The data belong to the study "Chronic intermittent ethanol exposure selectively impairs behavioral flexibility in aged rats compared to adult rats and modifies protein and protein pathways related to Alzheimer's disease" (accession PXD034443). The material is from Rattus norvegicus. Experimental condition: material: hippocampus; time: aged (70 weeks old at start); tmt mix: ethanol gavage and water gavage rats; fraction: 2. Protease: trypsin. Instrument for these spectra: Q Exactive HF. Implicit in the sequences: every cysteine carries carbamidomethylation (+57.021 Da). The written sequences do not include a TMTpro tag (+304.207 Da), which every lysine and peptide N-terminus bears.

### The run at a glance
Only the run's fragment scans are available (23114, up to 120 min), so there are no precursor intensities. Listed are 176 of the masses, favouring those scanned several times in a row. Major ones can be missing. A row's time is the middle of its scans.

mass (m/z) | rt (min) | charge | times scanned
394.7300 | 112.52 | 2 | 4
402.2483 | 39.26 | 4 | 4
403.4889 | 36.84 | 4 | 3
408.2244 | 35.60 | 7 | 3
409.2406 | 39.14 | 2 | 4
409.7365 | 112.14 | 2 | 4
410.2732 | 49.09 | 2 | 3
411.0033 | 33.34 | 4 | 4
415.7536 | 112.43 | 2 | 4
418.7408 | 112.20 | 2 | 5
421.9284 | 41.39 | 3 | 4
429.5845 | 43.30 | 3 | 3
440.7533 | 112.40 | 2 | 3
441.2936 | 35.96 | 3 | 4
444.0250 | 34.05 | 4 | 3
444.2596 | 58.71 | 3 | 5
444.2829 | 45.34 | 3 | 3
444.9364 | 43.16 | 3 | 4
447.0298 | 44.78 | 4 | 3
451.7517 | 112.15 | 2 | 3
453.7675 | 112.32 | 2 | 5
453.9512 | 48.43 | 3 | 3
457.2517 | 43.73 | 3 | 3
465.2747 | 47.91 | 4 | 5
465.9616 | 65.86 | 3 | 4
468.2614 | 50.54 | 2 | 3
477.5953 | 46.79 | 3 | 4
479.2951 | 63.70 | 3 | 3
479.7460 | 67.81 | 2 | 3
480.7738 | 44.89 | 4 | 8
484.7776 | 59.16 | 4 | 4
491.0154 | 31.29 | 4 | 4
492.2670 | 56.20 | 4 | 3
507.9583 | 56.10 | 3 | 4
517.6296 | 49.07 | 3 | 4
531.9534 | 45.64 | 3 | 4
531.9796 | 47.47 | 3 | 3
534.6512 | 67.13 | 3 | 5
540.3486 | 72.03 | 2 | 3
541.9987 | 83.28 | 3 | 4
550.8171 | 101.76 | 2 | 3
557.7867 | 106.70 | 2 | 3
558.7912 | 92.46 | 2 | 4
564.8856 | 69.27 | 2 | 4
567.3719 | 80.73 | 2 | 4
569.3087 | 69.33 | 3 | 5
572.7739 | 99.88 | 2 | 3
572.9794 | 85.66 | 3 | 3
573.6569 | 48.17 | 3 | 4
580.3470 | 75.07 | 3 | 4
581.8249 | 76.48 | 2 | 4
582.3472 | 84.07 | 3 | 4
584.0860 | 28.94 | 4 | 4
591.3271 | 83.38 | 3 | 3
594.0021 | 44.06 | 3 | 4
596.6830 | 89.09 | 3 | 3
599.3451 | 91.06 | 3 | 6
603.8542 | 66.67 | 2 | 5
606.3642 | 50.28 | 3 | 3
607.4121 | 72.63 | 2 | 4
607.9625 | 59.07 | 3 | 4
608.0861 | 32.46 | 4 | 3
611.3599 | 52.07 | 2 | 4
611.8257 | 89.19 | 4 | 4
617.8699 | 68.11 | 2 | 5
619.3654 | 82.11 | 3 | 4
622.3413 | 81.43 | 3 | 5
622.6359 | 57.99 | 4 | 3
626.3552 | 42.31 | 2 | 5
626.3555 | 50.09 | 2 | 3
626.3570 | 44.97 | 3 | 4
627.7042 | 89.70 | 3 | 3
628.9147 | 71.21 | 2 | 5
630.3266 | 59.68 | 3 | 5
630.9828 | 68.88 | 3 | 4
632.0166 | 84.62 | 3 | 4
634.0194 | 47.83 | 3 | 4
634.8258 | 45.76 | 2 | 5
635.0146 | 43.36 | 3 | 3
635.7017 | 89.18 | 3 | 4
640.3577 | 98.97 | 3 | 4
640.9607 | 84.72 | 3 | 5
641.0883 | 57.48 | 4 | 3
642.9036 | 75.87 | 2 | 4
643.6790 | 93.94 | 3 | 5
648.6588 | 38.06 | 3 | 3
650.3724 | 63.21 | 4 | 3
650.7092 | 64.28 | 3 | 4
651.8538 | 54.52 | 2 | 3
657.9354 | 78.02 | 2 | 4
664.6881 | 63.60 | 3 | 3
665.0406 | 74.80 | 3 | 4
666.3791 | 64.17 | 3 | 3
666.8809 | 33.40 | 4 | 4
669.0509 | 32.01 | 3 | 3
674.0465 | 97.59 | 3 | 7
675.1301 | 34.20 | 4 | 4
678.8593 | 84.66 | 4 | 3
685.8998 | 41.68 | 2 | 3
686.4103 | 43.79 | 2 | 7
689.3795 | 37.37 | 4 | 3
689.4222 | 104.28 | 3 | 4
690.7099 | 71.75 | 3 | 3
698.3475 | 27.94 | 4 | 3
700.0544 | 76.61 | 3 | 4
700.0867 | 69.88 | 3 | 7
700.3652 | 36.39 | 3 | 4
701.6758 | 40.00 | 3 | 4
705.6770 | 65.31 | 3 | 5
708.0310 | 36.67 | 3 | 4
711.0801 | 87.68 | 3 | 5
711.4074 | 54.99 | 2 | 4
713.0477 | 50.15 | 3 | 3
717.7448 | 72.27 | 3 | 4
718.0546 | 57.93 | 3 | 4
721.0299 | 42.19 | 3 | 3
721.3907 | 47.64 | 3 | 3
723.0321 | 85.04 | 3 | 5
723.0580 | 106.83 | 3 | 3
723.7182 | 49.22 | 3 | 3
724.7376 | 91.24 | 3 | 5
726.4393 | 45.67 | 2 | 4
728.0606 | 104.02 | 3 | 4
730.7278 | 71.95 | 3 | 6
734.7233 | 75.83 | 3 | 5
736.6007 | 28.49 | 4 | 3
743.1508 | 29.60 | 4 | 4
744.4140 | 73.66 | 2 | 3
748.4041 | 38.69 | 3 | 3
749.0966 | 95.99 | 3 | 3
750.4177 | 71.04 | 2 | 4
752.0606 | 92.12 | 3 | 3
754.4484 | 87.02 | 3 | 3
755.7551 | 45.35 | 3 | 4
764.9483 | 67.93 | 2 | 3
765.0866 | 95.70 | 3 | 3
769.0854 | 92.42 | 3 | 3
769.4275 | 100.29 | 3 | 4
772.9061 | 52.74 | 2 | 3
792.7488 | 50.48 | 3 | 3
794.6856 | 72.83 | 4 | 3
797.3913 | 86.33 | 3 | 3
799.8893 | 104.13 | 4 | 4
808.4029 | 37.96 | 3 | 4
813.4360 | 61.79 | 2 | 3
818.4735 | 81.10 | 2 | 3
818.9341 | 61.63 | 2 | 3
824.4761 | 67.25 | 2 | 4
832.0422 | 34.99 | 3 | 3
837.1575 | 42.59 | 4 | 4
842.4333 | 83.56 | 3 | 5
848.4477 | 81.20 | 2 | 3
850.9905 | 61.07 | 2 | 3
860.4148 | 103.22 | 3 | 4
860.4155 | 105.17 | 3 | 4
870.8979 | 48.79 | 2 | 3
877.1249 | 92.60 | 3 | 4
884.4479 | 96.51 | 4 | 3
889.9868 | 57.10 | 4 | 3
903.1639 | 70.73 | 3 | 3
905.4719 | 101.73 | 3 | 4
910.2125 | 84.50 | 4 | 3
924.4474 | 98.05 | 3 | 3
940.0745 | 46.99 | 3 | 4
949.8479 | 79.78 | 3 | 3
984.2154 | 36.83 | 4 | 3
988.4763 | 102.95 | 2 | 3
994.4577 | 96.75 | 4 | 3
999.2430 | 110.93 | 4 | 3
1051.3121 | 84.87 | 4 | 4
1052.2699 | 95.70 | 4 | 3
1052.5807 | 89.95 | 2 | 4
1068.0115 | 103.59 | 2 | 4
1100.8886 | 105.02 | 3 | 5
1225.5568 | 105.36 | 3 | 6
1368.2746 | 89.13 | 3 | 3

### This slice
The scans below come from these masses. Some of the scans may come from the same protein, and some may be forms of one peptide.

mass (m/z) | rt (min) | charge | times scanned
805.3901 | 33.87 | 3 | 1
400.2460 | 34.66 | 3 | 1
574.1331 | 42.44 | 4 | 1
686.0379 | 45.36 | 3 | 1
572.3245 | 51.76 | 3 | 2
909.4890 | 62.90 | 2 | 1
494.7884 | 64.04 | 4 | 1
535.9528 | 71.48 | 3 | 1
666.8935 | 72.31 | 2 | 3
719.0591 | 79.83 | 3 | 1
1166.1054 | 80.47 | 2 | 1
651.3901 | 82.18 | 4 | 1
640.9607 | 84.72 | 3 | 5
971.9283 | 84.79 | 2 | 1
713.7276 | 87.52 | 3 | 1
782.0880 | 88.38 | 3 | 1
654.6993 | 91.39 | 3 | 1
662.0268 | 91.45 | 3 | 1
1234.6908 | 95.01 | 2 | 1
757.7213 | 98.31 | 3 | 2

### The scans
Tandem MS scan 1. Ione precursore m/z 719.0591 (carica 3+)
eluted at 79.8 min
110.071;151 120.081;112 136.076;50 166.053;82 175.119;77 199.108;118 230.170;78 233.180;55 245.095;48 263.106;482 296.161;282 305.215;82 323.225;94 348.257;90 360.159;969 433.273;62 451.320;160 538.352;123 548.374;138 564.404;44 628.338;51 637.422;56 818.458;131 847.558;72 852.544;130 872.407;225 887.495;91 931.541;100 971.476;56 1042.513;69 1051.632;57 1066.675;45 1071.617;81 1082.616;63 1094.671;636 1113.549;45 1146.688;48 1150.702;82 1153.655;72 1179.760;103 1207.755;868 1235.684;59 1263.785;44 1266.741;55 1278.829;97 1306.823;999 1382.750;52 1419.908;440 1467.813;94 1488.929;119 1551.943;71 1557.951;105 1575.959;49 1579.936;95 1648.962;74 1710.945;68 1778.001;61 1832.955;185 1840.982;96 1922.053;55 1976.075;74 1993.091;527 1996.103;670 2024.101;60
Fragment assignments: 166.053 (y1); 263.106 (y2); 360.159 (y3); 852.544 (b2); 1094.671 (b4); 1207.755 (b5); 1306.823 (b6); 1419.908 (b7); 1579.936 (b8); 199.108 (y2-CH4SO); 245.095 (y2-H2O); 296.161 (y3-CH4SO); 1648.962 (b9-H2O); 1778.001 (b10-H2O); 1066.675 (a4); 1179.760 (a5); 1278.829 (a6); 1551.943 (a8); 305.215 (cleaved tag)
Leading candidate: KDLEIVLCSEPPM[Oxidation], probability 99%
Protein: Calretinin (Calb2, P47728)

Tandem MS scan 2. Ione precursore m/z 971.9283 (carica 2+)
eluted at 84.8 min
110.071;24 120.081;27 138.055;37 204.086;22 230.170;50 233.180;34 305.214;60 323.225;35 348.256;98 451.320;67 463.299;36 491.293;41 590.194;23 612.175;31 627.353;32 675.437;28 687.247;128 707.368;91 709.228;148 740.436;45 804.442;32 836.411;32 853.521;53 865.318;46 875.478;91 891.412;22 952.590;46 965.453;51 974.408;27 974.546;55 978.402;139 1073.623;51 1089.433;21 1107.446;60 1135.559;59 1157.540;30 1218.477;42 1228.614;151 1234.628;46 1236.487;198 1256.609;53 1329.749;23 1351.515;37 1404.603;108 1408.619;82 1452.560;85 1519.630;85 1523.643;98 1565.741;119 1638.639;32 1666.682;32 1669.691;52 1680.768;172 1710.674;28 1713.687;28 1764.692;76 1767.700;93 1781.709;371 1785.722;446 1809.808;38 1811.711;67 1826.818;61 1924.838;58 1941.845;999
Fragment assignments: 612.175 (y5); 709.228 (y6); 865.318 (y8); 978.402 (y9); 1107.446 (y10); 1236.487 (y11); 1351.515 (y12); 1452.560 (y13); 491.293 (b1); 707.368 (b3); 836.411 (b4); 965.453 (b5); 1135.559 (b7); 1234.628 (b8); 1565.741 (b11); 1680.768 (b12); 1809.808 (b13); 1089.433 (y10-H2O); 1218.477 (y11-H2O); 463.299 (a1); 305.214 (cleaved tag)
Leading candidate: WTDEELGVPPDDED with a sodium ion in place of a proton (+21.982 Da) (unlocalised), probability 90%
Protein: NADH dehydrogenase [ubiquinone] 1 beta subcomplex subunit 2, mitochondrial (Ndufb2, A6IEV7)

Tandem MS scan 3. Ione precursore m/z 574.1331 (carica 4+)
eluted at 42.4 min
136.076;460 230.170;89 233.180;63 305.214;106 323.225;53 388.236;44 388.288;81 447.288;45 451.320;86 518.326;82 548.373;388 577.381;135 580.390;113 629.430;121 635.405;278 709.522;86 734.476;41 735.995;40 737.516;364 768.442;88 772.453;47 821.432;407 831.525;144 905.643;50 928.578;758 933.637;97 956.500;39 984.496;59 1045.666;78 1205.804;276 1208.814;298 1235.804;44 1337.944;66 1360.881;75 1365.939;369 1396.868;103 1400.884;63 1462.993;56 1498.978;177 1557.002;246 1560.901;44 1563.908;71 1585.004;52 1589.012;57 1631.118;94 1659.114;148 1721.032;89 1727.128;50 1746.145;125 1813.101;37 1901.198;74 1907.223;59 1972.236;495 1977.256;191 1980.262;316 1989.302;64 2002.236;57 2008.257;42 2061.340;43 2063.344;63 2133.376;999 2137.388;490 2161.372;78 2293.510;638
Fragment assignments: 451.320 (y1); 548.373 (y2); 635.405 (y3); 734.476 (y4); 831.525 (y5); 928.578 (y6); 1360.881 (y7); 1557.002 (y9); 737.516 (b1); 933.637 (b3); 1365.939 (b4); 1462.993 (b5); 1659.114 (b7); 1746.145 (b8); 709.522 (a1); 905.643 (a3); 1337.944 (a4); 1631.118 (a7); 2293.510 (precursor); 629.430 (internal-PVK); 305.214 (cleaved tag)
Leading candidate: KPVKPPVSPK, probability 99%
Protein: Caskin-1 (Caskin1, Q8VHK2)

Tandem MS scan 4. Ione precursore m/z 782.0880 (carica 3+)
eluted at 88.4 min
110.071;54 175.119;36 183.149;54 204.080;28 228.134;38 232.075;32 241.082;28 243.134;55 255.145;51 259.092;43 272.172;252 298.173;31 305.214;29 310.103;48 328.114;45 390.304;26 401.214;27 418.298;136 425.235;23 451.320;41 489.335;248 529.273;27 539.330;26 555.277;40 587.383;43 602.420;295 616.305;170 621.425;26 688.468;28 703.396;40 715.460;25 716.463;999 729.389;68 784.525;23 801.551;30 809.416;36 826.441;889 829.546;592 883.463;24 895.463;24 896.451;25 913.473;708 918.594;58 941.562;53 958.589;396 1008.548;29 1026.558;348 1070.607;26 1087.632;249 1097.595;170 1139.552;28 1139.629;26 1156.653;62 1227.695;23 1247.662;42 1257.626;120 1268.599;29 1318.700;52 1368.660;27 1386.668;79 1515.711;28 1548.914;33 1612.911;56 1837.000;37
Fragment assignments: 175.119 (y1); 272.172 (y2); 401.214 (y3); 529.273 (y4); 616.305 (y5); 729.389 (y6); 826.441 (y7); 913.473 (y8); 1026.558 (y9); 1097.595 (y10); 1257.626 (y11); 1386.668 (y12); 1515.711 (y13); 418.298 (b1); 489.335 (b2); 602.420 (b3); 716.463 (b4); 829.546 (b5); 958.589 (b6); 1087.632 (b7); 1247.662 (b8); 1318.700 (b9); 255.145 (y2-NH3); 809.416 (y7-NH3); 895.463 (y8-H2O); 896.451 (y8-NH3); 1008.548 (y9-H2O); 1368.660 (y12-H2O); 941.562 (b6-NH3); 1070.607 (b7-NH3); 390.304 (a1); 688.468 (a4); 801.551 (a5); 204.080 (internal-CA-CO); 228.134 (internal-LN); 232.075 (internal-CA); 241.082 (internal-EE-H2O); 243.134 (internal-LE); 259.092 (internal-EE); 555.277 (internal-PISQE); 305.214 (cleaved tag)
Leading candidate: IALNLEECALSPISQEPR, probability 99%
Protein: Opioid growth factor receptor (Ogfr, Q9QXY4)

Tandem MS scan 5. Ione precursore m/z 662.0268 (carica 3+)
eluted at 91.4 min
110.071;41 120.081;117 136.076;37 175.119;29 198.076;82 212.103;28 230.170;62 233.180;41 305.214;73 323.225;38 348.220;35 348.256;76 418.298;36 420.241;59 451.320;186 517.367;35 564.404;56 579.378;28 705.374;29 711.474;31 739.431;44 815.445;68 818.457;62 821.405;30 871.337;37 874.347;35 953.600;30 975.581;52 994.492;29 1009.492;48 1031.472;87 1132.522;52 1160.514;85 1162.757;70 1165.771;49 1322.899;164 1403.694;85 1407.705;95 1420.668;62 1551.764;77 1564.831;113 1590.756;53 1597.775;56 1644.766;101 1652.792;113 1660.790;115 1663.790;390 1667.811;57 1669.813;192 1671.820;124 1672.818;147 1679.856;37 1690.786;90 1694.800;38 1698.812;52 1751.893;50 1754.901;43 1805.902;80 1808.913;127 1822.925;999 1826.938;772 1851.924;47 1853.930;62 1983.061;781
Fragment assignments: 451.320 (y1); 564.404 (y2); 711.474 (y3); 953.600 (y5); 1564.831 (y10); 420.241 (b1); 1031.472 (b6); 1160.514 (b7); 1420.668 (b9); 1132.522 (a7); 120.081 (imm F); 305.214 (cleaved tag)
Leading candidate: DNFNVDEIFLK with a sodium ion in place of a proton (+21.982 Da); the site is not settled, probability 40%
Protein: Ras-related protein Rab-12 (Rab12, P35284), if the peptide is right

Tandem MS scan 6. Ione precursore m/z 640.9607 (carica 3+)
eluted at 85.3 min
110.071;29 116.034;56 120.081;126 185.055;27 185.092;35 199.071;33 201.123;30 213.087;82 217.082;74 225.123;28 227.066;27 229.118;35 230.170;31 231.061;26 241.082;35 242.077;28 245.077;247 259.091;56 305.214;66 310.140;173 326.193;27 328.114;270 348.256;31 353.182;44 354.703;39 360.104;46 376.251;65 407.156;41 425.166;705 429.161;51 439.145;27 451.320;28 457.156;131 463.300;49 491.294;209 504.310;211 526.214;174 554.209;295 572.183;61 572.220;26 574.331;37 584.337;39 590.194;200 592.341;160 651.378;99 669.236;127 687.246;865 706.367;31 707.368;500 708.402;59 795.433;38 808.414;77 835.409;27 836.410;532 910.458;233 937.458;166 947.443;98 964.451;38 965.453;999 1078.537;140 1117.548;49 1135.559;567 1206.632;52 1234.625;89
Relative to scan 2, the neutral mass is about 21.98 Da lighter. Recurring here: that scan's b1, b3, b4, b5, b7 and b8. Shifted by that mass: that scan's y5 to 590.194, y6 to 687.246.
Fragment assignments: 590.194 (y5); 687.246 (y6); 491.294 (b1); 592.341 (b2); 707.368 (b3); 836.410 (b4); 965.453 (b5); 1078.537 (b6); 1135.559 (b7); 1234.625 (b8); 116.034 (y1-H2O); 245.077 (y2-H2O); 360.104 (y3-H2O); 572.183 (y5-H2O); 669.236 (y6-H2O); 574.331 (b2-H2O); 947.443 (b5-H2O); 1117.548 (b7-H2O); 463.300 (a1); 808.414 (a4); 937.458 (a5); 1206.632 (a8); 185.092 (internal-PD-CO); 199.071 (internal-TD-H2O); 213.087 (internal-PD); 217.082 (internal-TD); 231.061 (internal-DD); 241.082 (internal-EE-H2O); 259.091 (internal-EE); 310.140 (internal-PPD); 328.114 (internal-PDD); 425.166 (internal-PPDD); 457.156 (internal-PDDE); 554.209 (internal-PPDDE); 305.214 (cleaved tag)
Leading candidate: WTDEELGVPPDDED, probability 99%
Protein: NADH dehydrogenase [ubiquinone] 1 beta subcomplex subunit 2, mitochondrial (Ndufb2, A6IEV7)

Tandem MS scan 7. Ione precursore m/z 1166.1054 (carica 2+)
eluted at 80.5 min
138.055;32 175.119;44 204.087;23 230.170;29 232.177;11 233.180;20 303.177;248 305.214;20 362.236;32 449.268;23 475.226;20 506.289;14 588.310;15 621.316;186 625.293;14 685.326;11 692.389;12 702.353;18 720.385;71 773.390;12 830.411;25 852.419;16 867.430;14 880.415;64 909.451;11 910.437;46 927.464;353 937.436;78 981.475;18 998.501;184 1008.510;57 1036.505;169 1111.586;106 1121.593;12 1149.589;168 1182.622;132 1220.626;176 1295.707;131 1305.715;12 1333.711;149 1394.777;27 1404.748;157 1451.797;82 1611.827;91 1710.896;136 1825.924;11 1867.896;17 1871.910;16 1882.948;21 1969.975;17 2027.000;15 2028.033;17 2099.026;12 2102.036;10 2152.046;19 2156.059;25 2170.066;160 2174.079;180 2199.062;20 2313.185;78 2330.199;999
Fragment assignments: 175.119 (y1); 303.177 (y3); 475.226 (y5); 588.310 (y6); 702.353 (y7); 773.390 (y8); 830.411 (y9); 927.464 (y10); 998.501 (y11); 1111.586 (y12); 1182.622 (y13); 1295.707 (y14); 1394.777 (y15); 1451.797 (y16); 1611.827 (y17); 1710.896 (y18); 1825.924 (y19); 1882.948 (y20); 1969.975 (y21); 362.236 (b1); 449.268 (b2); 506.289 (b3); 621.316 (b4); 720.385 (b5); 880.415 (b6); 937.436 (b7); 1036.505 (b8); 1149.589 (b9); 1220.626 (b10); 1333.711 (b11); 1404.748 (b12); 685.326 (y7-NH3); 909.451 (y10-H2O); 910.437 (y10-NH3); 981.475 (y11-NH3); 692.389 (a5); 852.419 (a6); 1008.510 (a8); 1121.593 (a9); 1305.715 (a11); 305.214 (cleaved tag)
Leading candidate: GSGDVCGVLALAPGANLGDGAR, probability 99%
Protein: Probable N-acetyltransferase 14 (Nat14, A6KNQ5)

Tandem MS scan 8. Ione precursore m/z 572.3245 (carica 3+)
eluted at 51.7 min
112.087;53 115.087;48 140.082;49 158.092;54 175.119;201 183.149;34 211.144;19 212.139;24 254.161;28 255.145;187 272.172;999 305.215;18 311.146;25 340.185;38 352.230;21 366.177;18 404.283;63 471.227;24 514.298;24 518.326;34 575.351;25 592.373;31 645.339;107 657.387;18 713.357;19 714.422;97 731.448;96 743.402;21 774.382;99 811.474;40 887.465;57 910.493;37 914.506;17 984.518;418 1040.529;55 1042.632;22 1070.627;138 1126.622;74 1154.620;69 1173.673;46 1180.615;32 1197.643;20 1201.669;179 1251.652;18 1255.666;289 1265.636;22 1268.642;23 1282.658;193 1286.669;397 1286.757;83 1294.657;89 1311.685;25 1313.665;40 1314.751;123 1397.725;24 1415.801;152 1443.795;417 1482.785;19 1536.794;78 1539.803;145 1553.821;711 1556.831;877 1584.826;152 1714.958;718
Fragment assignments: 175.119 (y1); 272.172 (y2); 514.298 (y4); 645.339 (y5); 774.382 (y6); 887.465 (y7); 984.518 (y8); 1197.643 (y10); 1311.685 (y11); 404.283 (b1); 518.326 (b2); 575.351 (b3); 731.448 (b4); 1070.627 (b7); 1201.669 (b8); 1314.751 (b9); 1443.795 (b10); 158.092 (y1-NH3); 254.161 (y2-H2O); 255.145 (y2-NH3); 1180.615 (y10-NH3); 1294.657 (y11-NH3); 714.422 (b4-NH3); 811.474 (b5-NH3); 1042.632 (a7); 1173.673 (a8); 1286.757 (a9); 1415.801 (a10); 1714.958 (precursor); 183.149 (internal-PL-CO); 211.144 (internal-PL); 340.185 (internal-PLE); 471.227 (internal-PLEM); 713.357 (internal-PLEMIE); 112.087 (imm R-NH3); 305.215 (cleaved tag)
Leading candidate: VNGRPLEMIEPR, probability 99%
Protein: Small ribosomal subunit protein uS9 (Rps16, P62250)

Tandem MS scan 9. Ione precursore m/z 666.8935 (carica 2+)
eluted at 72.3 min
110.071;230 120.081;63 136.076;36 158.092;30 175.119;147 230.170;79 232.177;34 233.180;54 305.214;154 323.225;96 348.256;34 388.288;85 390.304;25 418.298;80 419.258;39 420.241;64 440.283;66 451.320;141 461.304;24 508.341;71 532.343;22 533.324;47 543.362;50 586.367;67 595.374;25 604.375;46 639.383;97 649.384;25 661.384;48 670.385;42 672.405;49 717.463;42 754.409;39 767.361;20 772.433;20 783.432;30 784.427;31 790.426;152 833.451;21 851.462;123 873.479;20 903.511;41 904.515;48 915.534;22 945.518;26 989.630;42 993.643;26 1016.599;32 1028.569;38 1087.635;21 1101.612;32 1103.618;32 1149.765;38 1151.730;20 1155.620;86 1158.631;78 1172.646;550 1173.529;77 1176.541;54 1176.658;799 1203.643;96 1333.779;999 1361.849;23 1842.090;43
Fragment assignments: 175.119 (y1); 543.362 (y5); 672.405 (y6); 419.258 (b1); 532.343 (b2); 661.384 (b3); 790.426 (b4); 903.511 (b5); 1016.599 (b6); 1087.635 (b7); 158.092 (y1-NH3); 783.432 (y7-H2O); 784.427 (y7-NH3); 305.214 (cleaved tag)
Leading candidate: NIEEILAAR, probability 90%
Protein: DNL-type zinc finger (Dnlz, D3ZWJ1)

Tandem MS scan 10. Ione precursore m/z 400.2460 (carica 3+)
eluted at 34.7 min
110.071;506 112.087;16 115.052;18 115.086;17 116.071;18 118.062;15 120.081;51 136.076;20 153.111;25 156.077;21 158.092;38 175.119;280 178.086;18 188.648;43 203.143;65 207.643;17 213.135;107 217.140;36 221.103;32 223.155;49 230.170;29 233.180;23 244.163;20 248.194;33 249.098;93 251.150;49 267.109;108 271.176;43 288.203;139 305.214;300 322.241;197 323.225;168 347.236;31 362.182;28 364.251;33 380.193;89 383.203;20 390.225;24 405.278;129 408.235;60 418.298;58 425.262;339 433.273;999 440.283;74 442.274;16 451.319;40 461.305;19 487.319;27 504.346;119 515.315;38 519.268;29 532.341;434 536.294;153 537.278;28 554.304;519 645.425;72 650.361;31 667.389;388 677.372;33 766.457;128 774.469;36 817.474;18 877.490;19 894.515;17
Fragment assignments: 175.119 (y1); 288.203 (y2); 425.262 (y3); 213.135 (y3++); 554.304 (y4); 667.389 (y5); 766.457 (y6); 433.273 (b1); 532.341 (b2); 645.425 (b3); 774.469 (b4); 158.092 (y1-NH3); 271.176 (y2-NH3); 408.235 (y3-NH3); 536.294 (y4-H2O); 537.278 (y4-NH3); 650.361 (y5-NH3); 515.315 (b2-NH3); 405.278 (a1); 504.346 (a2); 223.155 (internal-HI-CO); 249.098 (internal-EH-H2O); 251.150 (internal-HI); 267.109 (internal-EH); 362.182 (internal-LEH-H2O); 380.193 (internal-LEH); 110.071 (imm H); 112.087 (imm R-NH3); 305.214 (cleaved tag)
Leading candidate: QVLEHIR, probability 99%
Protein: Ribosomal protein S6 kinase (Rps6ka5, D3ZY17)

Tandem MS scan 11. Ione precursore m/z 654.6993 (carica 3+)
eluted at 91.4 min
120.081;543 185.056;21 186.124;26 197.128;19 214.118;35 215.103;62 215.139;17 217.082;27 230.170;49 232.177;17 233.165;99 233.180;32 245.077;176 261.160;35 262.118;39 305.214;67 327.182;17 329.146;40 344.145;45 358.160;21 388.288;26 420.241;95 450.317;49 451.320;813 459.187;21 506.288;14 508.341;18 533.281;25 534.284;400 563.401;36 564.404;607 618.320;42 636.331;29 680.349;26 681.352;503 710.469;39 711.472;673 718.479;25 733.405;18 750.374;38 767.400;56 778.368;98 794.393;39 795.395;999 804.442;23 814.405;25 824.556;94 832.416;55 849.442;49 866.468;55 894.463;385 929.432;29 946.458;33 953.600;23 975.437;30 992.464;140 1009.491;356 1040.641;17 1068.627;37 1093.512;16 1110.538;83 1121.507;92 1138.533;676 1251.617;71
Fragment assignments: 451.320 (y1); 564.404 (y2); 711.472 (y3); 824.556 (y4); 953.600 (y5); 1068.627 (y6); 420.241 (b1); 534.284 (b2); 681.352 (b3); 795.395 (b4); 894.463 (b5); 1009.491 (b6); 1138.533 (b7); 1251.617 (b8); 778.368 (b4-NH3); 992.464 (b6-NH3); 1121.507 (b7-NH3); 506.288 (a2); 767.400 (a4); 866.468 (a5); 1110.538 (a7); 186.124 (internal-NV-CO); 214.118 (internal-NV); 215.103 (internal-VD); 217.082 (internal-DE-CO); 233.165 (internal-IF-CO); 245.077 (internal-DE); 261.160 (internal-IF); 262.118 (internal-NF); 329.146 (internal-NVD); 344.145 (internal-VDE); 358.160 (internal-DEI); 120.081 (imm F); 305.214 (cleaved tag)
Leading candidate: DNFNVDEIFLK, probability 99%
Protein: Ras-related protein Rab-12 (Rab12, P35284)

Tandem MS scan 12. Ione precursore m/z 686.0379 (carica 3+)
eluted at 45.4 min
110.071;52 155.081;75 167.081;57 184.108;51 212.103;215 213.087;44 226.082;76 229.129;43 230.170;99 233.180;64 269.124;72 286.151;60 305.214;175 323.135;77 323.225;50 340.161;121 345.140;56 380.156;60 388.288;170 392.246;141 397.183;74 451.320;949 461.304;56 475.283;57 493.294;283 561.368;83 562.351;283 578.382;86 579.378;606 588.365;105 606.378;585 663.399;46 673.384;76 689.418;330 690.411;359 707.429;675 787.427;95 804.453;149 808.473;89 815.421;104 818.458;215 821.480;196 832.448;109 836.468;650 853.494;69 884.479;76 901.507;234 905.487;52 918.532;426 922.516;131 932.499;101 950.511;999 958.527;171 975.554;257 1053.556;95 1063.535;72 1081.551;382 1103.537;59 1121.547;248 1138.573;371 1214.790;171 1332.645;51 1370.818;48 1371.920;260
Fragment assignments: 451.320 (y1); 579.378 (y2); 821.480 (y4); 918.532 (y5); 975.554 (y6); 392.246 (b1); 493.294 (b2); 606.378 (b3); 707.429 (b4); 836.468 (b5); 950.511 (b6); 1081.551 (b7); 1138.573 (b8); 561.368 (y2-H2O); 562.351 (y2-NH3); 690.411 (y3-NH3); 804.453 (y4-NH3); 901.507 (y5-NH3); 958.527 (y6-NH3); 475.283 (b2-H2O); 588.365 (b3-H2O); 689.418 (b4-H2O); 818.458 (b5-H2O); 932.499 (b6-H2O); 1063.535 (b7-H2O); 1121.547 (b8-NH3); 1332.645 (b10-NH3); 578.382 (a3); 808.473 (a5); 922.516 (a6); 1053.556 (a7); 155.081 (internal-GP); 184.108 (internal-PN-CO); 212.103 (internal-PN); 269.124 (internal-GPN); 340.161 (internal-PNQ); 345.140 (internal-TEN); 397.183 (internal-GPNQ); 305.214 (cleaved tag)
Leading candidate: STLTENMGPNQQK, probability 99%
Protein: E3 SUMO-protein ligase RanBP2 (Ranbp2, A0A8I5YC36)

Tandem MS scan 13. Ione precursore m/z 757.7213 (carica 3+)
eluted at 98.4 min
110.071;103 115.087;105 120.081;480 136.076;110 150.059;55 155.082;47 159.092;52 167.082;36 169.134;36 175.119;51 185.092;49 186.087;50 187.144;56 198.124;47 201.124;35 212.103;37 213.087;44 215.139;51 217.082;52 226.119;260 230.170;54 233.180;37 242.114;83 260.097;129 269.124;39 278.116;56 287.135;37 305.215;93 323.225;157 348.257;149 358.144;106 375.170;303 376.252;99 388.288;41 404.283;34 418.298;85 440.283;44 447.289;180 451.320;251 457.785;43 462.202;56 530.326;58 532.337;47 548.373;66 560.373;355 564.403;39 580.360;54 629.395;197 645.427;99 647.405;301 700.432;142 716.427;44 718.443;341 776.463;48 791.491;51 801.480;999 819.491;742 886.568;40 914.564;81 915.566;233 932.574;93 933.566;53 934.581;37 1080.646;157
Fragment assignments: 150.059 (y1); 278.116 (y2); 375.170 (y3); 462.202 (y4); 376.252 (b1); 447.289 (b2); 560.373 (b3); 647.405 (b4); 718.443 (b5); 819.491 (b6); 932.574 (b7); 358.144 (y3-NH3); 629.395 (b4-H2O); 700.432 (b5-H2O); 801.480 (b6-H2O); 914.564 (b7-H2O); 348.257 (a1); 791.491 (a6); 167.082 (internal-SP-H2O); 185.092 (internal-SP); 186.087 (internal-GQ); 187.144 (internal-TI-CO); 198.124 (internal-PQ-CO); 201.124 (internal-LS); 215.139 (internal-TI); 217.082 (internal-SE); 226.119 (internal-PQ); 269.124 (internal-GQT-H2O); 287.135 (internal-GQT); 120.081 (imm F); 305.215 (cleaved tag)
Leading candidate: AALSATIFSEGQTLDSPQM, probability 99%
Protein: Methylthioribose-1-phosphate isomerase (Mri1, Q5HZE4)

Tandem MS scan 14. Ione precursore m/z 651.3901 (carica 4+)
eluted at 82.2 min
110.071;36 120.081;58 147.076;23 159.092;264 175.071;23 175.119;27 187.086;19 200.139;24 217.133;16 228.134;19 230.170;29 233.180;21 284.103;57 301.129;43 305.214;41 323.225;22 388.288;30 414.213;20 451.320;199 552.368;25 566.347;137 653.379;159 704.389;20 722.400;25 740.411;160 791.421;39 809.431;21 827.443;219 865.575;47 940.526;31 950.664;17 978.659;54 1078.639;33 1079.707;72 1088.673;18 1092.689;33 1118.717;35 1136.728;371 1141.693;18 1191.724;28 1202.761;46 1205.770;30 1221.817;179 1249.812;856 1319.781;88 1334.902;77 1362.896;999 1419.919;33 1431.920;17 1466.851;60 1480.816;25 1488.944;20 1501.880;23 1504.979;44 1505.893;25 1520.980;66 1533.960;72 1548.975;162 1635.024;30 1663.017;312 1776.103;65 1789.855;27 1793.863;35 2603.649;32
Fragment assignments: 451.320 (y1); 566.347 (y2); 653.379 (y3); 740.411 (y4); 827.443 (y5); 940.526 (y6); 865.575 (b2); 978.659 (b3); 1079.707 (b4); 1136.728 (b5); 1249.812 (b6); 1362.896 (b7); 1548.975 (b8); 1663.017 (b9); 1776.103 (b10); 722.400 (y4-H2O); 809.431 (y5-H2O); 1118.717 (b5-H2O); 950.664 (a3); 1221.817 (a6); 1334.902 (a7); 1520.980 (a8); 1635.024 (a9); 147.076 (internal-SS-CO); 175.071 (internal-SS); 200.139 (internal-NL-CO); 228.134 (internal-NL); 301.129 (internal-WN); 414.213 (internal-LWN); 159.092 (imm W); 305.214 (cleaved tag)
Leading candidate: KQITGLLWNLSSSDK, probability 99%
Protein: Isoform 2 of Plakophilin-2 (Pkp2, F1M7L9-2)

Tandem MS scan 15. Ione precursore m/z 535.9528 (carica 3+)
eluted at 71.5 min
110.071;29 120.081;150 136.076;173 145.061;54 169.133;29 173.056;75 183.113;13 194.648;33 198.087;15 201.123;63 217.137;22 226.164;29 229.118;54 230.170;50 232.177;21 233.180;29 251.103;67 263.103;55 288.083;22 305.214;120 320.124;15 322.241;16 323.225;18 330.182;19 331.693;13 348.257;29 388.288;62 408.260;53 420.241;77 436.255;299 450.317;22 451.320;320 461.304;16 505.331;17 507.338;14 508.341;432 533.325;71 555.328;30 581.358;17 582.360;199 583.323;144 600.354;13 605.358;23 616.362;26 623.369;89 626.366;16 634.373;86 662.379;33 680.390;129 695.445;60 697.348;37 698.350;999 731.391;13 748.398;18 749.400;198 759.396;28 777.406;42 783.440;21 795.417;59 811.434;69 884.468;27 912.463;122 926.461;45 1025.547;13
Fragment assignments: 451.320 (y1); 226.164 (y1++); 508.341 (y2); 623.369 (y3); 680.390 (y4); 795.417 (y5); 436.255 (b1); 583.323 (b2); 698.350 (b3); 811.434 (b4); 926.461 (b5); 605.358 (y3-H2O); 662.379 (y4-H2O); 331.693 (y4-H2O++); 777.406 (y5-H2O); 408.260 (a1); 555.328 (a2); 783.440 (a4); 145.061 (internal-N[Deamidated]G-CO); 173.056 (internal-N[Deamidated]G); 201.123 (internal-DL-CO); 229.118 (internal-DL); 263.103 (internal-FD); 288.083 (internal-N[Deamidated]GD); 120.081 (imm F); 305.214 (cleaved tag)
Leading candidate: MFDLN[Deamidated]GDGK, probability 99%
Protein: Calretinin (Calb2, P47728)

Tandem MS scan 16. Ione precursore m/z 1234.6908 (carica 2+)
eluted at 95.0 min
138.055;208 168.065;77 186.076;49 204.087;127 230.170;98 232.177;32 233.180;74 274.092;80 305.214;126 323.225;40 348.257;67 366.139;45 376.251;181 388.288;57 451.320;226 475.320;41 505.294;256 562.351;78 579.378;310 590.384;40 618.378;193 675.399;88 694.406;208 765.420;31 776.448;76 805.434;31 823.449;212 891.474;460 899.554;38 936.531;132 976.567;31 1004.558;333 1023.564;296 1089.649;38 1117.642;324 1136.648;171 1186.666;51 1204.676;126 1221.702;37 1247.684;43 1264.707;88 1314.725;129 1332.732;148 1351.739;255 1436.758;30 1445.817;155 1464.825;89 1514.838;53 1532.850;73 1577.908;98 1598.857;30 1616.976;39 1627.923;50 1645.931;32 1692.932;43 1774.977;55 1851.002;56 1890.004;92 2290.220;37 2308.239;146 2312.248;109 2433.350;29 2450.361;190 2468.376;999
Fragment assignments: 451.320 (y1); 579.378 (y2); 694.406 (y3); 823.449 (y4); 936.531 (y5); 1023.564 (y6); 1136.648 (y7); 1264.707 (y8); 1351.739 (y9); 1464.825 (y10); 1577.908 (y11); 1692.932 (y12); 1851.002 (y14); 376.251 (b1); 505.294 (b2); 618.378 (b3); 675.399 (b4); 776.448 (b5); 891.474 (b6); 1004.558 (b7); 1117.642 (b8); 1204.676 (b9); 1332.732 (b10); 1445.817 (b11); 1532.850 (b12); 1645.931 (b13); 1774.977 (b14); 1890.004 (b15); 562.351 (y2-NH3); 805.434 (y4-H2O); 1247.684 (y8-NH3); 1186.666 (b9-H2O); 1314.725 (b10-H2O); 1514.838 (b12-H2O); 1627.923 (b13-H2O); 348.257 (a1); 590.384 (a3); 976.567 (a7); 1089.649 (a8); 2468.376 (precursor); 305.214 (cleaved tag)
Leading candidate: AELGTDLLSQLSLEDQK, probability 99%
Protein: Structural maintenance of chromosomes protein (Smc3, F1LQB2)

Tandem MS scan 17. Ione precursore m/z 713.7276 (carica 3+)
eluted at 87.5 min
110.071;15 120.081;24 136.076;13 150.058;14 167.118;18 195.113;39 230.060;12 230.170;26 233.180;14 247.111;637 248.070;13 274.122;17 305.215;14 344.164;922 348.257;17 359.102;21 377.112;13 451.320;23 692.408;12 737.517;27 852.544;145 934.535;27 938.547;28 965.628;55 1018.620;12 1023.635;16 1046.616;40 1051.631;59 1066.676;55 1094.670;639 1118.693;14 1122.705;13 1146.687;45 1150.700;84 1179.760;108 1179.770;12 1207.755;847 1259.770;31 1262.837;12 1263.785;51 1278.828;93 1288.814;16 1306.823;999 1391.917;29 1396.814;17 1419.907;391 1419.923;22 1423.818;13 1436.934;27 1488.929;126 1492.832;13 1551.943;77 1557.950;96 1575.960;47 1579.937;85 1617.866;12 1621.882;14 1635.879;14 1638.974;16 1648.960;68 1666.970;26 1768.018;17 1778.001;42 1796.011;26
Relative to scan 1, the neutral mass is about 15.99 Da lighter. Shared peaks include that scan's b2, b4, b5, b6, b7 and b8. Shifted by that mass: that scan's y1 to 150.058, y2 to 247.111, y3 to 344.164.
Fragment assignments: 150.058 (y1); 247.111 (y2); 344.164 (y3); 737.517 (b1); 852.544 (b2); 965.628 (b3); 1094.670 (b4); 1207.755 (b5); 1306.823 (b6); 1419.907 (b7); 1579.937 (b8); 1666.970 (b9); 1796.011 (b10); 1288.814 (b6-H2O); 1648.960 (b9-H2O); 1778.001 (b10-H2O); 1066.676 (a4); 1179.760 (a5); 1278.828 (a6); 1391.917 (a7); 1551.943 (a8); 1638.974 (a9); 1768.018 (a10); 167.118 (internal-PP-CO); 195.113 (internal-PP); 230.060 (internal-CS-H2O); 248.070 (internal-CS); 274.122 (internal-LC); 359.102 (internal-CSE-H2O); 377.112 (internal-CSE); 305.215 (cleaved tag)
Leading candidate: KDLEIVLCSEPPM, probability 99%
Protein: Calretinin (Calb2, P47728)

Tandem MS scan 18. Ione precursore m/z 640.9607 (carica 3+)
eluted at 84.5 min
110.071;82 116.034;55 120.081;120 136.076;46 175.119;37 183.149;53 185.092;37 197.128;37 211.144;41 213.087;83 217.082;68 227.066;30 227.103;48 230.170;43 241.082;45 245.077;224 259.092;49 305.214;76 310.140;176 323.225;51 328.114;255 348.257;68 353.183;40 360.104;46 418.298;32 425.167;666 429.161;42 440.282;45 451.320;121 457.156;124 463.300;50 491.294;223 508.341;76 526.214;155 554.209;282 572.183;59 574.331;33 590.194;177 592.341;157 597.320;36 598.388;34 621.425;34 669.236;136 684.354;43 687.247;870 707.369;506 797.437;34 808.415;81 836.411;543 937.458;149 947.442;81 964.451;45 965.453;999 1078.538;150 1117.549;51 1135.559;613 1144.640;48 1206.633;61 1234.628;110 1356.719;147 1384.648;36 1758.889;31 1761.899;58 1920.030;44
Same precursor as scan 6. The peaks in common include that scan's b3, b4, b5, b6, b7, b8, y5 and y6.
Fragment assignments: 590.194 (y5); 687.247 (y6); 491.294 (b1); 592.341 (b2); 707.369 (b3); 836.411 (b4); 965.453 (b5); 1078.538 (b6); 1135.559 (b7); 1234.628 (b8); 116.034 (y1-H2O); 245.077 (y2-H2O); 360.104 (y3-H2O); 572.183 (y5-H2O); 669.236 (y6-H2O); 574.331 (b2-H2O); 947.442 (b5-H2O); 1117.549 (b7-H2O); 463.300 (a1); 808.415 (a4); 937.458 (a5); 1206.633 (a8); 185.092 (internal-PD-CO); 197.128 (internal-VP); 213.087 (internal-PD); 217.082 (internal-TD); 241.082 (internal-EE-H2O); 259.092 (internal-EE); 310.140 (internal-PPD); 328.114 (internal-PDD); 425.167 (internal-PPDD); 457.156 (internal-PDDE); 554.209 (internal-PPDDE); 305.214 (cleaved tag)
Leading candidate: WTDEELGVPPDDED, probability 99%
Protein: NADH dehydrogenase [ubiquinone] 1 beta subcomplex subunit 2, mitochondrial (Ndufb2, A6IEV7)

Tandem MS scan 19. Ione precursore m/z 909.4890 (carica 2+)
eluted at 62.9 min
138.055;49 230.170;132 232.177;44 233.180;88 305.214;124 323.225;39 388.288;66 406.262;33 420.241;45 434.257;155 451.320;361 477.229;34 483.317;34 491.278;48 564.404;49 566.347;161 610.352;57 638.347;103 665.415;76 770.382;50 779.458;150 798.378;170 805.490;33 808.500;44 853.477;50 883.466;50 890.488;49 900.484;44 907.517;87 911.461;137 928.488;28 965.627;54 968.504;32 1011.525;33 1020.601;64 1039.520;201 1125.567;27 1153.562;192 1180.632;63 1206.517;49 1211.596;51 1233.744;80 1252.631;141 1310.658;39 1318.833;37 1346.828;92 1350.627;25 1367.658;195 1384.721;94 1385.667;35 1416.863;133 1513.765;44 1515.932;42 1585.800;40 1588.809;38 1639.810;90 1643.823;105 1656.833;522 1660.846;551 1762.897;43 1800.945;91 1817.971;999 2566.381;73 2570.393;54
Fragment assignments: 451.320 (y1); 566.347 (y2); 665.415 (y3); 779.458 (y4); 907.517 (y5); 1020.601 (y6); 1180.632 (y7); 1384.721 (y9); 434.257 (b1); 491.278 (b2); 638.347 (b3); 798.378 (b4); 911.461 (b5); 1039.520 (b6); 1153.562 (b7); 1252.631 (b8); 1367.658 (b9); 890.488 (y5-NH3); 1350.627 (b9-NH3); 406.262 (a1); 610.352 (a3); 770.382 (a4); 883.466 (a5); 1011.525 (a6); 1125.567 (a7); 900.484 (precursor-H2O++); 1817.971 (precursor); 305.214 (cleaved tag)
Leading candidate: EGFCLQNVDK, probability 99%
Protein: Ribosomal protein S6 kinase (Rps6ka5, D3ZY17)

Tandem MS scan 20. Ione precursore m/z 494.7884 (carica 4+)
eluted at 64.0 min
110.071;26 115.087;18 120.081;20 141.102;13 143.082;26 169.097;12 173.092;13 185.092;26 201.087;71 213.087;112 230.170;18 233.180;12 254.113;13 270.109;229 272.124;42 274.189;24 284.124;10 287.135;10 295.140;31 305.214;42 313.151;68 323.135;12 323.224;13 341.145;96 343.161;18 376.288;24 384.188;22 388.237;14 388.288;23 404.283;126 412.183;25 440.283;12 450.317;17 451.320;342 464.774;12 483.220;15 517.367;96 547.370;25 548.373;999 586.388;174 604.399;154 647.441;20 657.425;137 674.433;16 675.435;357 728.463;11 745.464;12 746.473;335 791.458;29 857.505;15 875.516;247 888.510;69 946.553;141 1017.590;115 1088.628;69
Fragment assignments: 451.320 (y1); 548.373 (y2); 791.458 (y5); 888.510 (y6); 404.283 (b1); 517.367 (b2); 604.399 (b3); 675.435 (b4); 746.473 (b5); 875.516 (b6); 946.553 (b7); 1017.590 (b8); 1088.628 (b9); 586.388 (b3-H2O); 657.425 (b4-H2O); 728.463 (b5-H2O); 857.505 (b6-H2O); 376.288 (a1); 647.441 (a4); 115.087 (internal-AA-CO); 141.102 (internal-AP-CO); 143.082 (internal-AA); 169.097 (internal-AP); 173.092 (internal-AE-CO); 185.092 (internal-PD-CO); 201.087 (internal-AE); 213.087 (internal-PD); 254.113 (internal-AAE-H2O); 270.109 (internal-PDG); 272.124 (internal-AAE); 284.124 (internal-APD); 341.145 (internal-APDG); 343.161 (internal-AAEA); 305.214 (cleaved tag)
Leading candidate: VLSAAEAAAPDGAPK, probability 99%
Protein: N-alpha-acetyltransferase 30 (Naa30, D3ZWS6)

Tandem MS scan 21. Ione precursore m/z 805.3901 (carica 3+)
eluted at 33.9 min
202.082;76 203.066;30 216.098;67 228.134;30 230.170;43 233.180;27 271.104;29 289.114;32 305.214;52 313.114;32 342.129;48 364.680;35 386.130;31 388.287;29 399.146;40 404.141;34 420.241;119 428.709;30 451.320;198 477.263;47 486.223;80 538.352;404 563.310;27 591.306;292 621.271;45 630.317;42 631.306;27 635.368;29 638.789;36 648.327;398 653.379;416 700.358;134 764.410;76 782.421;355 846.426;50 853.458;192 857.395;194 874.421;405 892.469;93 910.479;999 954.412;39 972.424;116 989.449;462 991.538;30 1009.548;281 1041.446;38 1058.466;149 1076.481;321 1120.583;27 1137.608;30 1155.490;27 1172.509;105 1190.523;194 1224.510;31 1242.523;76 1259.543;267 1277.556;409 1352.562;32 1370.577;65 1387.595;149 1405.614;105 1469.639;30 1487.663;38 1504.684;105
Fragment assignments: 451.320 (y1); 538.352 (y2); 653.379 (y3); 782.421 (y4); 853.458 (y5); 910.479 (y6); 1009.548 (y7); 1137.608 (y8); 420.241 (b1); 477.263 (b2); 591.306 (b3); 648.327 (b4); 874.421 (b6); 989.449 (b7); 1076.481 (b8); 1190.523 (b9); 1277.556 (b10); 1405.614 (b11); 1504.684 (b12); 635.368 (y3-H2O); 764.410 (y4-H2O); 892.469 (y6-H2O); 991.538 (y7-H2O); 1120.583 (y8-NH3); 630.317 (b4-H2O); 631.306 (b4-NH3); 857.395 (b6-NH3); 972.424 (b7-NH3); 1058.466 (b8-H2O); 1172.509 (b9-H2O); 1259.543 (b10-H2O); 1387.595 (b11-H2O); 1487.663 (b12-NH3); 563.310 (a3); 846.426 (a6); 202.082 (internal-SN); 203.066 (internal-DS); 216.098 (internal-SQ); 228.134 (internal-QV); 271.104 (internal-SNS-H2O); 289.114 (internal-SNS); 342.129 (internal-PED); 404.141 (internal-DSNS); 305.214 (cleaved tag)
Leading candidate: DGNGPEDSNSQVGAEDSK, probability 99%
Protein: Opioid growth factor receptor (Ogfr, Q9QXY4)

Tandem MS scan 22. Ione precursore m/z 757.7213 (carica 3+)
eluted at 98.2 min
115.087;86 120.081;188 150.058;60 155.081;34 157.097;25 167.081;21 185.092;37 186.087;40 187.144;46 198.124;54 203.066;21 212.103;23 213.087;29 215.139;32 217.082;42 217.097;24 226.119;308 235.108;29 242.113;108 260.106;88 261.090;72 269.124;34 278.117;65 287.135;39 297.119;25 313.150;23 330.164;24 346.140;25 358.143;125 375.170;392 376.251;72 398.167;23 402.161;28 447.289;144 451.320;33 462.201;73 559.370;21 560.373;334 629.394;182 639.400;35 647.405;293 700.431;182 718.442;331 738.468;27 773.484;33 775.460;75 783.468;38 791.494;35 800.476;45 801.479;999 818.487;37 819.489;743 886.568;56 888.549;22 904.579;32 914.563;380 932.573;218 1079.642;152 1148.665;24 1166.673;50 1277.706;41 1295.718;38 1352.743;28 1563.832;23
Same precursor as scan 13 and at about the same time. Recurring here: scan 13's b4, b5, b6, b7, y1, y2, y3 and y4.
Fragment assignments: 150.058 (y1); 278.117 (y2); 375.170 (y3); 462.201 (y4); 376.251 (b1); 447.289 (b2); 560.373 (b3); 647.405 (b4); 718.442 (b5); 819.489 (b6); 932.573 (b7); 1079.642 (b8); 1166.673 (b9); 1295.718 (b10); 1352.743 (b11); 260.106 (y2-H2O); 261.090 (y2-NH3); 358.143 (y3-NH3); 629.394 (b4-H2O); 700.431 (b5-H2O); 801.479 (b6-H2O); 914.563 (b7-H2O); 1148.665 (b9-H2O); 1277.706 (b10-H2O); 1563.832 (b13-H2O); 791.494 (a6); 904.579 (a7); 157.097 (internal-SP-CO); 167.081 (internal-SP-H2O); 185.092 (internal-SP); 186.087 (internal-GQ); 187.144 (internal-TI-CO); 198.124 (internal-PQ-CO); 203.066 (internal-DS); 215.139 (internal-TI); 217.082 (internal-SE); 217.097 (internal-FS-H2O); 226.119 (internal-PQ); 235.108 (internal-FS); 269.124 (internal-GQT-H2O); 287.135 (internal-GQT); 313.150 (internal-SPQ); 330.164 (internal-TLD); 402.161 (internal-SEGQ); 120.081 (imm F)
Leading candidate: AALSATIFSEGQTLDSPQM, probability 99%
Protein: Methylthioribose-1-phosphate isomerase (Mri1, Q5HZE4)

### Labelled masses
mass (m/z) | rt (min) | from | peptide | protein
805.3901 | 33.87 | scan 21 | DGNGPEDSNSQVGAEDSK | Ogfr
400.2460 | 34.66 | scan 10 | QVLEHIR | Rps6ka5
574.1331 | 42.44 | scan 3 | KPVKPPVSPK | Caskin1
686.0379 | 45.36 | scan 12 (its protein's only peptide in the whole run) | STLTENMGPNQQK | Ranbp2 (rests on one peptide)
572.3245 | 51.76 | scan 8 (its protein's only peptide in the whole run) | VNGRPLEMIEPR | Rps16 (rests on one peptide)
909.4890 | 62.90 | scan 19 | EGFCLQNVDK | Rps6ka5
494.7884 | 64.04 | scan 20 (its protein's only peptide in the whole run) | VLSAAEAAAPDGAPK | Naa30 (rests on one peptide)
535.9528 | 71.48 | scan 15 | MFDLN[Deamidated]GDGK | Calb2
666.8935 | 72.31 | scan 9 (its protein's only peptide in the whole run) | NIEEILAAR | Dnlz (rests on one peptide)
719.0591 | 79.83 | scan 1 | KDLEIVLCSEPPM[Oxidation] | Calb2
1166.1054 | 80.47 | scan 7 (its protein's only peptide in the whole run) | GSGDVCGVLALAPGANLGDGAR | Nat14 (rests on one peptide)
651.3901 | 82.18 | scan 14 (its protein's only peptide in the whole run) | KQITGLLWNLSSSDK | Pkp2 (rests on one peptide)
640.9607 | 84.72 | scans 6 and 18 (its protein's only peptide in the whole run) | WTDEELGVPPDDED | Ndufb2 (rests on one peptide)
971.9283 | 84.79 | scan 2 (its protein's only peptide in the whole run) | WTDEELGVPPDDED + a sodium ion in place of a proton (+21.982 Da) (site open) | Ndufb2 (rests on one peptide)
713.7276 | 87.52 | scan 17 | KDLEIVLCSEPPM | Calb2
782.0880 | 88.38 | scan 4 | IALNLEECALSPISQEPR | Ogfr
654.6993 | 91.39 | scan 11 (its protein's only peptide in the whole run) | DNFNVDEIFLK | Rab12 (rests on one peptide)
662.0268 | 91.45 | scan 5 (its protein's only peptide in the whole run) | DNFNVDEIFLK and a sodium ion in place of a proton (+21.982 Da), position not fixed by the fragments (only a guess) | Rab12, if the peptide is right (rests on one peptide)
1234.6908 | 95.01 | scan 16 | AELGTDLLSQLSLEDQK | Smc3
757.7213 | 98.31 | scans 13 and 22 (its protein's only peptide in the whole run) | AALSATIFSEGQTLDSPQM | Mri1 (rests on one peptide)

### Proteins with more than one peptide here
- Scans 1, 15 and 17: 2 peptides of Calretinin (Calb2, P47728). These scans cover residues 162-170 and 259-271 of its 271 residues.
- Scans 4 and 21: 2 peptides of Opioid growth factor receptor (Ogfr, Q9QXY4). These scans cover residues 393-410 and 464-481 of its 580 residues.
- Scans 10 and 19: 2 peptides of Ribosomal protein S6 kinase (Rps6ka5, D3ZY17). These scans cover residues 131-137 and 756-765 of its 827 residues.